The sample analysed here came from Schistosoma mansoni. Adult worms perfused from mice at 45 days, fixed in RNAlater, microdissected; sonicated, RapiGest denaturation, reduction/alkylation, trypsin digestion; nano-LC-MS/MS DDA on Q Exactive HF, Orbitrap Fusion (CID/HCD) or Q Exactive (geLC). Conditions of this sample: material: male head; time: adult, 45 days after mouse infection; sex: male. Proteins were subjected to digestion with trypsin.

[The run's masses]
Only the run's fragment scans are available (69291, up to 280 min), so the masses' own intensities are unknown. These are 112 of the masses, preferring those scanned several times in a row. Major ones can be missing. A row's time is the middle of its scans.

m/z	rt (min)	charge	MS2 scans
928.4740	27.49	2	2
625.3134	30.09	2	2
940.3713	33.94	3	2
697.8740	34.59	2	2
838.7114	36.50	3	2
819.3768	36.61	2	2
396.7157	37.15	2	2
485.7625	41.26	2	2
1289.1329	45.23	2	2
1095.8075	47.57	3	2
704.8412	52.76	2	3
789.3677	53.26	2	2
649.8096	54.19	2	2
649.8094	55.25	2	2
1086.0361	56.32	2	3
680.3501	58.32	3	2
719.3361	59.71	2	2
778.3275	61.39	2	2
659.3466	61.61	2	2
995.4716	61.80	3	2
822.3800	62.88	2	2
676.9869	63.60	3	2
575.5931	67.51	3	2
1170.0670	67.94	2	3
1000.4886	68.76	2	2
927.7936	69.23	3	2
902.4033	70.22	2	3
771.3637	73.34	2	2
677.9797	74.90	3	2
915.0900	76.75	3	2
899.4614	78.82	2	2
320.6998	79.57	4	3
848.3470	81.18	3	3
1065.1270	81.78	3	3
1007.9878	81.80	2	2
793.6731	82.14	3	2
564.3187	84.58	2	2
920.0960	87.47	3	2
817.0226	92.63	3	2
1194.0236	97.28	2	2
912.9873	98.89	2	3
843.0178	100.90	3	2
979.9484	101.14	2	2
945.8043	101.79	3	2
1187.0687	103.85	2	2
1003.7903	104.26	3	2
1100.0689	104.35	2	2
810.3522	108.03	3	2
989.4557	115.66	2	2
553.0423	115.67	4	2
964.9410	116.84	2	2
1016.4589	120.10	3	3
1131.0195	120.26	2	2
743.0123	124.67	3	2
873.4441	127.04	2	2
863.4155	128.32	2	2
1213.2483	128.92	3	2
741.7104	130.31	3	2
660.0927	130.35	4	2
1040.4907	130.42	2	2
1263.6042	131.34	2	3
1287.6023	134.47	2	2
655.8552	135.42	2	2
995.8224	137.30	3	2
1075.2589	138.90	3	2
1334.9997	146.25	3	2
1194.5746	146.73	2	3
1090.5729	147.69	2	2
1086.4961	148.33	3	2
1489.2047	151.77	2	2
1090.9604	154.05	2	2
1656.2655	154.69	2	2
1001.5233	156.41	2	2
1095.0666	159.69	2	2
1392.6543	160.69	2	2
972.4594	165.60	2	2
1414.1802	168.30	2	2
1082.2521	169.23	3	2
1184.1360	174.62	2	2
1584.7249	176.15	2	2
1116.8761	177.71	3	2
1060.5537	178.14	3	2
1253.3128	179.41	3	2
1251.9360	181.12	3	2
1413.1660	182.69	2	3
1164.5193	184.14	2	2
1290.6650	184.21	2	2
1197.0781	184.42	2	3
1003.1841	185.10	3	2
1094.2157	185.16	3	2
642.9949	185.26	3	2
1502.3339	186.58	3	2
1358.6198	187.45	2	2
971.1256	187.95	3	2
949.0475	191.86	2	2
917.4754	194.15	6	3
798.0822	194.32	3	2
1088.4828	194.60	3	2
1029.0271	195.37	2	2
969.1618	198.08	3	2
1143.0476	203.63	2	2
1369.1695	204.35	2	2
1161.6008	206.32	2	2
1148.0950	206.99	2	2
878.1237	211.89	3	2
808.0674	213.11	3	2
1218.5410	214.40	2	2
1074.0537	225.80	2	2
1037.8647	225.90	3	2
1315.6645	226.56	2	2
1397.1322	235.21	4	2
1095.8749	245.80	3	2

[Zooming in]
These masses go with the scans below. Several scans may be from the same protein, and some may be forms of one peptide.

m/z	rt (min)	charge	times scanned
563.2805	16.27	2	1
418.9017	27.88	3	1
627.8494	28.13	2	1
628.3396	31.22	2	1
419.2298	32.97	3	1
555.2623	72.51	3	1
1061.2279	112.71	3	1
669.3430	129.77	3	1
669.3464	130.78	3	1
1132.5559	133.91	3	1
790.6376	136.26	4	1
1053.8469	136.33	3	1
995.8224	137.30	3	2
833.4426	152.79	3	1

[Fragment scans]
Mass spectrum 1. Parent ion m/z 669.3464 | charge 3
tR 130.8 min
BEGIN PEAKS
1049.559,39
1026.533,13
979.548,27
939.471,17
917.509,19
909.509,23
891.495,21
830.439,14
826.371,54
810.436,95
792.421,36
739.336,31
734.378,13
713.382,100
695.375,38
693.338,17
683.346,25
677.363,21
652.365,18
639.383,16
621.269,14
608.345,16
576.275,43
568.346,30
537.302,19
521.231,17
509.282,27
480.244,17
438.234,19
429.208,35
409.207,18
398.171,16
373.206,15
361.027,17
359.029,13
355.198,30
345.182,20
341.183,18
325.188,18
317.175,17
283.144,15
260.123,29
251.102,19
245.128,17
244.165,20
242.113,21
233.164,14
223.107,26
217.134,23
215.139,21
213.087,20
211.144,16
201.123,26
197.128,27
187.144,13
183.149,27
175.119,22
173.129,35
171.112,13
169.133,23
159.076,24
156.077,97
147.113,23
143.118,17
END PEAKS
Best hit: SATIKPDPVASLSYFSSVH [99%]
Protein: Thioredoxin peroxidase (TPx-2, Q9Y0D3)
Peak annotations: 156.08 [y1]; 429.21 [y4]; 576.28 [y5]; 739.34 [y6]; 826.37 [y7]; 159.08 [b2]; 260.12 [b3]; 373.21 [b4]; 713.38 [b7]; 810.44 [b8]; 909.51 [b9]; 242.11 [b3-H2O]; 355.20 [b4-H2O]; 695.38 [b7-H2O]; 792.42 [b8-H2O]; 891.50 [b9-H2O]; 1049.56 [b11-H2O]; 143.12 [internal VA-CO]; 169.13 [internal PV-CO]; 171.11 [internal VA]; 173.13 [internal SL-CO]; 187.14 [internal TI-CO]; 197.13 [internal PV]; 201.12 [internal SL]; 213.09 [internal PD]; 215.14 [internal TI]; 223.11 [internal SY-CO]; 251.10 [internal SY]; 341.18 [internal KPD]; 398.17 [internal SYF]; 409.21 [internal PDPV]; 438.23 [internal KPDP]; 480.24 [internal PDPVA]

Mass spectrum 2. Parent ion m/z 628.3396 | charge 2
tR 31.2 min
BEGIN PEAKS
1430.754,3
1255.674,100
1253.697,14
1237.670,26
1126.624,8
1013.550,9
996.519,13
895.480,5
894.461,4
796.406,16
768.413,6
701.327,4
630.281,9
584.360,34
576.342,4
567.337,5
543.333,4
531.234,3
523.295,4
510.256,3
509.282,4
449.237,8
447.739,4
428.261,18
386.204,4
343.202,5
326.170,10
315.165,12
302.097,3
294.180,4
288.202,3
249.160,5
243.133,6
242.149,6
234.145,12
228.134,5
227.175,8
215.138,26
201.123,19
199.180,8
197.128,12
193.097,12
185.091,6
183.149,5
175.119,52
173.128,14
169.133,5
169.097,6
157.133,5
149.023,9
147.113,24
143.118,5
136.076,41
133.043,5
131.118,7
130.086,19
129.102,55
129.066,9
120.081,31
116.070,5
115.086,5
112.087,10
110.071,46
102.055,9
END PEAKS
Best hit: Q(deam)ITVNDRPVGR [60%] or QITVNDRPVGR selected as M+1 [35%]
The extra dalton could be deamidation or an isotope peak.
Protein: Thioredoxin peroxidase (TPx-2, Q9Y0D3)
Peak annotations (first sequence): 175.12 [y1]; 428.26 [y4]; 584.36 [y5]; 1013.55 [y9]; 1126.62 [y10]; 243.13 [b2]; 567.34 [y5-NH3]; 796.41 [y7-NH3]; 895.48 [y8-NH3]; 996.52 [y9-NH3]; 326.17 [b3-H2O]; 102.06 [a1]; 215.14 [a2]; 1255.67 [parent]; 315.17 [internal TVN]; 112.09 [immonium R-NH3]

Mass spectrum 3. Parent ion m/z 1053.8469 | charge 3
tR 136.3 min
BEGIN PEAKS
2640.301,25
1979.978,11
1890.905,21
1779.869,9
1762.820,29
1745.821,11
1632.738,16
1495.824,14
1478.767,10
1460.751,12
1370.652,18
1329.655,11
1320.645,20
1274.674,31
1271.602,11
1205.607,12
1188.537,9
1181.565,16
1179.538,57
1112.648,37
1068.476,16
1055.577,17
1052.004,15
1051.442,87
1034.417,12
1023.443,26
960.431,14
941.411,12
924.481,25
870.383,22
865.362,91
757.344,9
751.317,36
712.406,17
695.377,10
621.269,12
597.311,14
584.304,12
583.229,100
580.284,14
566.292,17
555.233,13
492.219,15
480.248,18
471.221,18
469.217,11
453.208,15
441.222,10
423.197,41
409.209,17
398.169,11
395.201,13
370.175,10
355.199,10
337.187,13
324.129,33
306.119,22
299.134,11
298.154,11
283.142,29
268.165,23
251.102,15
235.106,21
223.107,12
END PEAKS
Best hit: HGEVC(cam)PANWKPNSATIKPDPVASLSYFSS [90%]
Protein: Thioredoxin peroxidase (TPx-2, Q9Y0D3)
Peak annotations: 324.13 [b3]; 423.20 [b4]; 583.23 [b5]; 751.32 [b7]; 865.36 [b8]; 1051.44 [b9]; 1179.54 [b10]; 1762.82 [b16]; 1890.91 [b17]; 1052.00 [b19(2+)]; 306.12 [b3-H2O]; 1034.42 [b9-NH3]; 1632.74 [b15-NH3]; 1745.82 [b16-NH3]; 2640.30 [b25-NH3]; 1320.65 [b25-NH3(2+)]; 395.20 [a4]; 555.23 [a5]; 1023.44 [a9]; 223.11 [internal SY-CO]; 235.11 [internal FS]; 251.10 [internal SY]; 268.17 [internal PVA]; 283.14 [internal PAN]; 299.13 [internal PNS]; 355.20 [internal PVAS]; 398.17 [internal SYF]; 409.21 [internal PDPV]; 469.22 [internal PANW]; 471.22 [internal PNSAT]; 480.25 [internal PDPVA]; 584.30 [internal PNSATI]; 597.31 [internal PANWK]

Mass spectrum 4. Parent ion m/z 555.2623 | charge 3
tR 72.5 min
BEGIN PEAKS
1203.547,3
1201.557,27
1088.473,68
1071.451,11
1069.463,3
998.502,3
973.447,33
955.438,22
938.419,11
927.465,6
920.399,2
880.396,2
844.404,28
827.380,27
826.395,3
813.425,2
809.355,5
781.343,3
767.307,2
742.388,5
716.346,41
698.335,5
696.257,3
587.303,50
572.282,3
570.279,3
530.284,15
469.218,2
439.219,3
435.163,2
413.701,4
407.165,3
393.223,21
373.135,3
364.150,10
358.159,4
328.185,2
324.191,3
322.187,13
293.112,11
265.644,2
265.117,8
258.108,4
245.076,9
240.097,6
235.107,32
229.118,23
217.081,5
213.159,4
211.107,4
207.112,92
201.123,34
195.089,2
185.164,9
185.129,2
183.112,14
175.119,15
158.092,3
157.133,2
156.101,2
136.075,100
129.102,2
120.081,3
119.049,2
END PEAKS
Best hit: AYEVLDEQEGHAFR [99%]
Protein: Thioredoxin peroxidase (TPx-2, Q9Y0D3)
Peak annotations: 175.12 [y1]; 322.19 [y2]; 393.22 [y3]; 530.28 [y4]; 265.64 [y4(2+)]; 587.30 [y5]; 716.35 [y6]; 844.40 [y7]; 973.45 [y8]; 1088.47 [y9]; 1201.56 [y10]; 235.11 [b2]; 364.15 [b3]; 158.09 [y1-NH3]; 570.28 [y5-NH3]; 698.34 [y6-H2O]; 826.40 [y7-H2O]; 827.38 [y7-NH3]; 413.70 [y7-H2O(2+)]; 955.44 [y8-H2O]; 1071.45 [y9-NH3]; 207.11 [a2]; 185.16 [internal VL-CO]; 195.09 [internal GH]; 201.12 [internal EV-CO]; 211.11 [internal EV-H2O]; 213.16 [internal VL]; 217.08 [internal DE-CO]; 229.12 [internal EV]; 240.10 [internal EQ-H2O]; 245.08 [internal DE]; 258.11 [internal EQ]; 265.12 [internal YE-CO]; 293.11 [internal YE]; 328.19 [internal VLD]; 358.16 [internal LDE]; 373.14 [internal DEQ]; 120.08 [immonium F]; 136.08 [immonium Y]

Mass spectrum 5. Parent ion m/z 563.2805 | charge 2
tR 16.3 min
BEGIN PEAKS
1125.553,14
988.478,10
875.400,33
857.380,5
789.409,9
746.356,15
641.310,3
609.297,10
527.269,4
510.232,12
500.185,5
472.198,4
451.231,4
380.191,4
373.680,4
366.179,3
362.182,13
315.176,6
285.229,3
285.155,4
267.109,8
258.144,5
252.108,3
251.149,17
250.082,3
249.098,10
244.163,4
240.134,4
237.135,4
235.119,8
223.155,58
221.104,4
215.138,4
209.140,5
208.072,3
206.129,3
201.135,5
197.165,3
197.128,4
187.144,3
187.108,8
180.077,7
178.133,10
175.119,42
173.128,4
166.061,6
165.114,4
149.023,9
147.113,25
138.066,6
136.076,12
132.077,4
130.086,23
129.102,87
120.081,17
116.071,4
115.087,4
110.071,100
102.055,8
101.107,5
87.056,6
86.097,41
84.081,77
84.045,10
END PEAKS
Best hit: HIEHVGYDR [90%]
Protein: Putative wiskott-aldrich syndrome protein (A0A3Q0KIG0)
Peak annotations: 175.12 [y1]; 510.23 [y4]; 609.30 [y5]; 746.36 [y6]; 373.68 [y6(2+)]; 875.40 [y7]; 988.48 [y8]; 251.15 [b2]; 380.19 [b3]; 857.38 [y7-H2O]; 362.18 [b3-H2O]; 223.16 [a2]; 209.14 [internal HV-CO]; 237.14 [internal HV]; 249.10 [internal EH-H2O]; 267.11 [internal EH]; 366.18 [internal EHV]; 84.05 [immonium E-H2O]; 86.10 [immonium L/I]; 102.06 [immonium E]; 110.07 [immonium H]; 136.08 [immonium Y]

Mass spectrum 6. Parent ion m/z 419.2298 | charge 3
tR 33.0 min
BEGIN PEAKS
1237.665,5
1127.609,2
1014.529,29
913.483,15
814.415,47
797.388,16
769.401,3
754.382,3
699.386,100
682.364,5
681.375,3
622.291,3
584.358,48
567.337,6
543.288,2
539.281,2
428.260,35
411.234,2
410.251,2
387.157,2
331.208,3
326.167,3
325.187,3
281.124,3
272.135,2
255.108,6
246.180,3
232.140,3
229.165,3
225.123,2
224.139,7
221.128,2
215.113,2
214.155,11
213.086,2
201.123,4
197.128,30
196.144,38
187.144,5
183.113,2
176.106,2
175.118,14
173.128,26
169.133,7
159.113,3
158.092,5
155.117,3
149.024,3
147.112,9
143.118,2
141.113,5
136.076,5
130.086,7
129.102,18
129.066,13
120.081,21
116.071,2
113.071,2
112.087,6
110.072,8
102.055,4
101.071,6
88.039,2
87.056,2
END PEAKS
Best hit: QITVN(deam)DRPVGR [99%]
Protein: Thioredoxin peroxidase (TPx-2, Q9Y0D3)
Peak annotations: 175.12 [y1]; 232.14 [y2]; 331.21 [y3]; 428.26 [y4]; 584.36 [y5]; 699.39 [y6]; 814.42 [y7]; 913.48 [y8]; 1014.53 [y9]; 1127.61 [y10]; 158.09 [y1-NH3]; 215.11 [y2-NH3]; 410.25 [y4-H2O]; 411.23 [y4-NH3]; 567.34 [y5-NH3]; 681.38 [y6-H2O]; 682.36 [y6-NH3]; 797.39 [y7-NH3]; 224.14 [b2-H2O]; 225.12 [b2-NH3]; 325.19 [b3-H2O]; 326.17 [b3-NH3]; 539.28 [b5-H2O]; 101.07 [a1]; 214.16 [a2]; 169.13 [internal PV-CO]; 173.13 [internal TV-CO]; 183.11 [internal TV-H2O]; 197.13 [internal PV]; 201.12 [internal TV]; 272.14 [internal DR]; 88.04 [immonium D]; 112.09 [immonium R-NH3]

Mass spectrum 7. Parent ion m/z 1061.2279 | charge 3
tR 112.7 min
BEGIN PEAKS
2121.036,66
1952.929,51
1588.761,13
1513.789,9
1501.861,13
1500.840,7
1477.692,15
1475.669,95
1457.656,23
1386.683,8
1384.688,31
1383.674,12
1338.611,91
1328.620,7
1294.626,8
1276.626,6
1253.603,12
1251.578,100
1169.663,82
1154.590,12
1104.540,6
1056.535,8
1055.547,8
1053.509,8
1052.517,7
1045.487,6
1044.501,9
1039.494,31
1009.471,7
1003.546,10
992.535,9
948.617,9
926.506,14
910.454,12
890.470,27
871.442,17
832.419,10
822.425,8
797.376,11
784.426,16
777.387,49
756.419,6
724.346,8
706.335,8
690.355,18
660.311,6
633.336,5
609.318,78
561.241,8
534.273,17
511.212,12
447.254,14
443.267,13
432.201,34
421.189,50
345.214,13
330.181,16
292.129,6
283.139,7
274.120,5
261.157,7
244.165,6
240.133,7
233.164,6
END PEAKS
Best hit: GAATEKPSSNLHTIGSQPIVQAGIYSLNPTK selected as M+2 [55%]
Protein: Putative wiskott-aldrich syndrome protein (A0A3Q0KIG0), if the peptide is right
Peak annotations: 345.21 [y3]; 822.43 [y7]; 992.54 [y9]; 1500.84 [y14]; 1056.54 [b11]; 1294.63 [b13]; 283.14 [b4-H2O]; 1039.49 [b11-NH3]; 1276.63 [b13-H2O]

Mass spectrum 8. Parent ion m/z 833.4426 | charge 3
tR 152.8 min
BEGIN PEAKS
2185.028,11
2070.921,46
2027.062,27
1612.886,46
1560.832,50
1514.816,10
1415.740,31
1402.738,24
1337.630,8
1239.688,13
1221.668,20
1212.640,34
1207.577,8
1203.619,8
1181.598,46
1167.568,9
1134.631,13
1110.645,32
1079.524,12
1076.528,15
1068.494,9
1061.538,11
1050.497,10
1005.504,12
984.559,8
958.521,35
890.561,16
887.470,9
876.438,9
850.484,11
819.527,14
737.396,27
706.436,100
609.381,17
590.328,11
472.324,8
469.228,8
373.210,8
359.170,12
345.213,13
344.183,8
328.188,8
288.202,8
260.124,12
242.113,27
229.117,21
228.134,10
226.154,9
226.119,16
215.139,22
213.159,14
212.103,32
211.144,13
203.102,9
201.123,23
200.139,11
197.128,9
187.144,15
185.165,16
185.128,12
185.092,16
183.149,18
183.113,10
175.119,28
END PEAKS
Best hit: IPNFPQTSVVGHSGNLIFGTLSGR [90%]
Protein: Purine nucleoside phosphorylase (A0A5K4F407)
Peak annotations: 175.12 [y1]; 590.33 [y6]; 737.40 [y7]; 850.48 [y8]; 1134.63 [y11]; 1221.67 [y12]; 1415.74 [y14]; 1514.82 [y15]; 2027.06 [y20]; 211.14 [b2]; 183.15 [a2]

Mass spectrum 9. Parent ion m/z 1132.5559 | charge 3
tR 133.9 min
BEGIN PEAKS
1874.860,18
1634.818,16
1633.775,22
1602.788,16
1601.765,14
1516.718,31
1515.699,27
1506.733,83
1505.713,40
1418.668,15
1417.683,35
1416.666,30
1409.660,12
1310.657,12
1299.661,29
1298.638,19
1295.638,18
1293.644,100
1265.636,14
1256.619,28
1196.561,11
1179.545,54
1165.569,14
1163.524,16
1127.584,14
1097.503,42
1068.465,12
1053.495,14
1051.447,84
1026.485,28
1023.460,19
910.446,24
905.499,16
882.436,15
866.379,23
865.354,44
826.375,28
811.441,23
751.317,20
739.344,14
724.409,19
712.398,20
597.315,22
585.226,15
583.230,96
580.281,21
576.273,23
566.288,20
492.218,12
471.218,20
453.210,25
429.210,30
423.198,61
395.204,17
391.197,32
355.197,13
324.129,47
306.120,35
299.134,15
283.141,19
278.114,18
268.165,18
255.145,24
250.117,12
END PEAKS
Relative to scan 3, this peptide measures about 236.13 Da heavier. Shared peaks include that scan's b3, b4, b5, b7, b8, b9 and b10.
Best hit: HGEVC(cam)PANWKPNSATIKPDPVASLSYFSSVH [99%]
Protein: Thioredoxin peroxidase (TPx-2, Q9Y0D3)
Peak annotations: 255.15 [y2]; 429.21 [y4]; 576.27 [y5]; 739.34 [y6]; 826.38 [y7]; 1026.49 [y9]; 1293.64 [y12]; 1505.71 [y14]; 324.13 [b3]; 423.20 [b4]; 583.23 [b5]; 751.32 [b7]; 865.35 [b8]; 1051.45 [b9]; 1179.55 [b10]; 306.12 [b3-H2O]; 395.20 [a4]; 268.17 [internal PVA]; 283.14 [internal PAN]; 299.13 [internal PNS]; 355.20 [internal PVAS]; 471.22 [internal PNSAT]; 597.32 [internal PANWK]

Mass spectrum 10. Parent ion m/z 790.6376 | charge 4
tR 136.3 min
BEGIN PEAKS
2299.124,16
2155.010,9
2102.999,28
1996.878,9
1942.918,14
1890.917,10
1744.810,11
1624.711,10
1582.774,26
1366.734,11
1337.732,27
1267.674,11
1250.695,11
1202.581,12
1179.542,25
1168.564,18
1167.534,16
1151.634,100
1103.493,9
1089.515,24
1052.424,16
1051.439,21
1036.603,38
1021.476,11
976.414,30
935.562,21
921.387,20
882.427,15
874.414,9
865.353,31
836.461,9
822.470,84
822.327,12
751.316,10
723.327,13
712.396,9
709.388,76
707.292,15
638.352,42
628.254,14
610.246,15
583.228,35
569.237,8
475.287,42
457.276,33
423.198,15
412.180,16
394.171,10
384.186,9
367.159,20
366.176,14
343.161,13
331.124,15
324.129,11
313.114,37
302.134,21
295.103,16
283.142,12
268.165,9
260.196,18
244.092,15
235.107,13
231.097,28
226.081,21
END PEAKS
The same neutral mass as scan 3, in a different charge state and at about the same time. Recurring here: that scan's b3, b4, b5, b7, b8, b9, b10 and b17.
Best hit: HGEVC(cam)PANWKPNSATIKPDPVASLSYFSS [90%]
Protein: Thioredoxin peroxidase (TPx-2, Q9Y0D3)
Peak annotations: 324.13 [b3]; 423.20 [b4]; 583.23 [b5]; 751.32 [b7]; 865.35 [b8]; 1051.44 [b9]; 1179.54 [b10]; 1890.92 [b17]; 2103.00 [b19]; 2299.12 [b21]; 367.16 [b7-H2O(2+)]; 1744.81 [b16-H2O]; 723.33 [a7]

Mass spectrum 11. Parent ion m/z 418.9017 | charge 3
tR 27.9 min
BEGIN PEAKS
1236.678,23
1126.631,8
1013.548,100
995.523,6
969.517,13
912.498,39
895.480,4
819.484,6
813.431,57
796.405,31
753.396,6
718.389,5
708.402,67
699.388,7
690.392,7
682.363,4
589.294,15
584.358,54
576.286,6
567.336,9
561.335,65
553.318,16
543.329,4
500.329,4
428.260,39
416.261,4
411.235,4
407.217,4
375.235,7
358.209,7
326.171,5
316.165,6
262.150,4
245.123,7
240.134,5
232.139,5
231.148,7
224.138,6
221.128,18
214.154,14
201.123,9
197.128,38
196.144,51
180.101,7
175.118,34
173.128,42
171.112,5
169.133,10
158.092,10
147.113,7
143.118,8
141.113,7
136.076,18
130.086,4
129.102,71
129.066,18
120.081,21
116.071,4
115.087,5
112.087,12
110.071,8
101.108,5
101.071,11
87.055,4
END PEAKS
Relative to scan 6, the neutral mass is about 0.98 Da lighter. Recurring here: that scan's y1, y2, y4, y5 and y6. Moved by the same mass: that scan's y7 to 813.43, y8 to 912.50, y9 to 1013.55, y10 to 1126.63.
Best hit: QITVNDRPVGR [99%]
Protein: Thioredoxin peroxidase (TPx-2, Q9Y0D3)
Peak annotations: 175.12 [y1]; 232.14 [y2]; 428.26 [y4]; 584.36 [y5]; 699.39 [y6]; 813.43 [y7]; 407.22 [y7(2+)]; 912.50 [y8]; 1013.55 [y9]; 1126.63 [y10]; 158.09 [y1-NH3]; 411.24 [y4-NH3]; 567.34 [y5-NH3]; 682.36 [y6-NH3]; 796.41 [y7-NH3]; 895.48 [y8-NH3]; 224.14 [b2-H2O]; 326.17 [b3-NH3]; 101.07 [a1]; 214.15 [a2]; 169.13 [internal PV-CO]; 173.13 [internal TV-CO]; 197.13 [internal PV]; 201.12 [internal TV]; 87.06 [immonium N]; 112.09 [immonium R-NH3]

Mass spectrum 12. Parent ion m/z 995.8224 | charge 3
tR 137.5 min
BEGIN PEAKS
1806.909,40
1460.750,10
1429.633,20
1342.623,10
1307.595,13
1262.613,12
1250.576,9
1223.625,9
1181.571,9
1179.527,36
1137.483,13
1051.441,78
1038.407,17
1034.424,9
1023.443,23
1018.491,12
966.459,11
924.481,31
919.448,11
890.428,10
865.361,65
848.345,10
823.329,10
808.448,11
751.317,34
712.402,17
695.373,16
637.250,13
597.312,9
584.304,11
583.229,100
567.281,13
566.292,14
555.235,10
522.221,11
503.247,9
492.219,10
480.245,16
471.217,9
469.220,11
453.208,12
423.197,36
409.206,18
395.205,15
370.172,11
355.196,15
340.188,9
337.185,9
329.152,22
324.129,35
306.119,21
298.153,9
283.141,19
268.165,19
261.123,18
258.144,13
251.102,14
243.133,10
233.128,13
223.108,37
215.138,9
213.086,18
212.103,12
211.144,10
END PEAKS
Relative to scan 3, this peptide measures about 174.07 Da lighter. The peaks in common include scan 3's b3, b4, b5, b7, b8, b9 and b10.
Best hit: HGEVC(cam)PANWKPNSATIKPDPVASLSYF [90%]
Protein: Thioredoxin peroxidase (TPx-2, Q9Y0D3)
Peak annotations: 329.15 [y2]; 1223.63 [y11]; 1806.91 [y17]; 324.13 [b3]; 423.20 [b4]; 212.10 [b4(2+)]; 583.23 [b5]; 751.32 [b7]; 865.36 [b8]; 1051.44 [b9]; 1179.53 [b10]; 306.12 [b3-H2O]; 848.35 [b8-NH3]; 1034.42 [b9-NH3]; 395.21 [a4]; 555.24 [a5]; 1023.44 [a9]; 213.09 [internal PD]; 215.14 [internal TI]; 223.11 [internal SY-CO]; 251.10 [internal SY]; 258.14 [internal VAS]; 268.17 [internal PVA]; 283.14 [internal PAN]; 355.20 [internal PVAS]; 370.17 [internal PNSA]; 409.21 [internal PDPV]; 469.22 [internal PANW]; 471.22 [internal PNSAT]; 480.25 [internal PDPVA]; 584.30 [internal PNSATI]; 597.31 [internal PANWK]

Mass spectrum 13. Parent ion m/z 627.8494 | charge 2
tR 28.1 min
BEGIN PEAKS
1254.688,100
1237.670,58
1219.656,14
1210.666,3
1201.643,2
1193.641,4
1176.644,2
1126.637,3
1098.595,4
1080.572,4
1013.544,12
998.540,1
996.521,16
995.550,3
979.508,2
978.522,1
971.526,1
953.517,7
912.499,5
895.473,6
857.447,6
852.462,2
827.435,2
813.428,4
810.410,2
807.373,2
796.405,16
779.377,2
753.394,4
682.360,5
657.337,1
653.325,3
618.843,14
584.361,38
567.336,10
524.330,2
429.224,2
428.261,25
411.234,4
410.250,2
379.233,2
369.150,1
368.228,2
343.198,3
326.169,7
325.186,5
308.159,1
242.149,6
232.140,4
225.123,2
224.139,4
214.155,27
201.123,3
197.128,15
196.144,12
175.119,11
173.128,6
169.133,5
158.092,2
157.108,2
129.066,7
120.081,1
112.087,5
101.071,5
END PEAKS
The same neutral mass as scan 11, at another charge and at about the same time. Shared peaks include that scan's y1, y2, y4, y5, y7, y8, y9 and y10.
Best hit: QITVNDRPVGR [99%]
Protein: Thioredoxin peroxidase (TPx-2, Q9Y0D3)
Peak annotations: 175.12 [y1]; 232.14 [y2]; 428.26 [y4]; 584.36 [y5]; 813.43 [y7]; 912.50 [y8]; 1013.54 [y9]; 1126.64 [y10]; 242.15 [b2]; 343.20 [b3]; 827.44 [b7]; 1080.57 [b10]; 157.11 [y1-H2O]; 158.09 [y1-NH3]; 410.25 [y4-H2O]; 411.23 [y4-NH3]; 567.34 [y5-NH3]; 682.36 [y6-NH3]; 796.41 [y7-NH3]; 895.47 [y8-NH3]; 996.52 [y9-NH3]; 224.14 [b2-H2O]; 225.12 [b2-NH3]; 325.19 [b3-H2O]; 326.17 [b3-NH3]; 653.33 [b6-H2O]; 810.41 [b7-NH3]; 101.07 [a1]; 214.16 [a2]; 618.84 [parent-H2O(2+)]; 1254.69 [parent]; 169.13 [internal PV-CO]; 173.13 [internal TV-CO]; 197.13 [internal PV]; 201.12 [internal TV]; 112.09 [immonium R-NH3]

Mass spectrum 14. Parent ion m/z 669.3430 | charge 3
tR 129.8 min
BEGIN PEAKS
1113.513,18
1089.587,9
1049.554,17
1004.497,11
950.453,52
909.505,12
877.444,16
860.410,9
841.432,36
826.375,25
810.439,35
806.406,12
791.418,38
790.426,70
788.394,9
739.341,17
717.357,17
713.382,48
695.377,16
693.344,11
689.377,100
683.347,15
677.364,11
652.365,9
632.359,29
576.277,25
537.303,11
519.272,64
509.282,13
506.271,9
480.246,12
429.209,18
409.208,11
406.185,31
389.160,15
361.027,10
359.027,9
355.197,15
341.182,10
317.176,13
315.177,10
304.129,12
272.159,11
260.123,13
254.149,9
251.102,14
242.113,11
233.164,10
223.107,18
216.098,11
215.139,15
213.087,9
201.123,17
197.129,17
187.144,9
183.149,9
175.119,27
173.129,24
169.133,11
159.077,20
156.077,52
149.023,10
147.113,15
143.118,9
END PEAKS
Same precursor as scan 1. The peaks in common include scan 1's b7, b8, b9, y1, y4, y5, y6 and y7.
Best hit: SATIKPDPVASLSYFSSVH [99%]
Protein: Thioredoxin peroxidase (TPx-2, Q9Y0D3)
Peak annotations: 156.08 [y1]; 429.21 [y4]; 576.28 [y5]; 739.34 [y6]; 826.38 [y7]; 159.08 [b2]; 260.12 [b3]; 713.38 [b7]; 810.44 [b8]; 909.51 [b9]; 242.11 [b3-H2O]; 355.20 [b4-H2O]; 695.38 [b7-H2O]; 1049.55 [b11-H2O]; 254.15 [internal ASL-H2O]; 272.16 [internal ASL]; 341.18 [internal KPD]; 409.21 [internal PDPV]; 480.25 [internal PDPVA]

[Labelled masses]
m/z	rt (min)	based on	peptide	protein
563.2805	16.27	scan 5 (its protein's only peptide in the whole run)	HIEHVGYDR	Putative wiskott-aldrich syndrome protein (A0A3Q0KIG0) (rests on one peptide)
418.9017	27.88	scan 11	QITVNDRPVGR	TPx-2
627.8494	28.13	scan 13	QITVNDRPVGR	TPx-2
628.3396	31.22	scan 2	Q(deam)ITVNDRPVGR (uncertain)	TPx-2
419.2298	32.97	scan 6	QITVN(deam)DRPVGR	TPx-2
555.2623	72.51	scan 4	AYEVLDEQEGHAFR	TPx-2
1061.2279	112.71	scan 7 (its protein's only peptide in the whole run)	GAATEKPSSNLHTIGSQPIVQAGIYSLNPTK selected as M+2 (uncertain)	Putative wiskott-aldrich syndrome protein (A0A3Q0KIG0), if the peptide is right (rests on one peptide)
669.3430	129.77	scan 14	SATIKPDPVASLSYFSSVH	TPx-2
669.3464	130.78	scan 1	SATIKPDPVASLSYFSSVH	TPx-2
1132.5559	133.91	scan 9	HGEVC(cam)PANWKPNSATIKPDPVASLSYFSSVH	TPx-2
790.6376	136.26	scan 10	HGEVC(cam)PANWKPNSATIKPDPVASLSYFSS	TPx-2
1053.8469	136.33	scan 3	HGEVC(cam)PANWKPNSATIKPDPVASLSYFSS	TPx-2
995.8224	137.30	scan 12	HGEVC(cam)PANWKPNSATIKPDPVASLSYF	TPx-2
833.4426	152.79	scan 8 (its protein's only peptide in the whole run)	IPNFPQTSVVGHSGNLIFGTLSGR	Purine nucleoside phosphorylase (A0A5K4F407) (rests on one peptide)

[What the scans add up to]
- Scans 1, 2, 3, 4, 6, 9, 10, 11, 12, 13 and 14: 6 peptides of Thioredoxin peroxidase (TPx-2, Q9Y0D3). These scans cover residues 110-123, 136-146 and 164-194 of its 194 residues.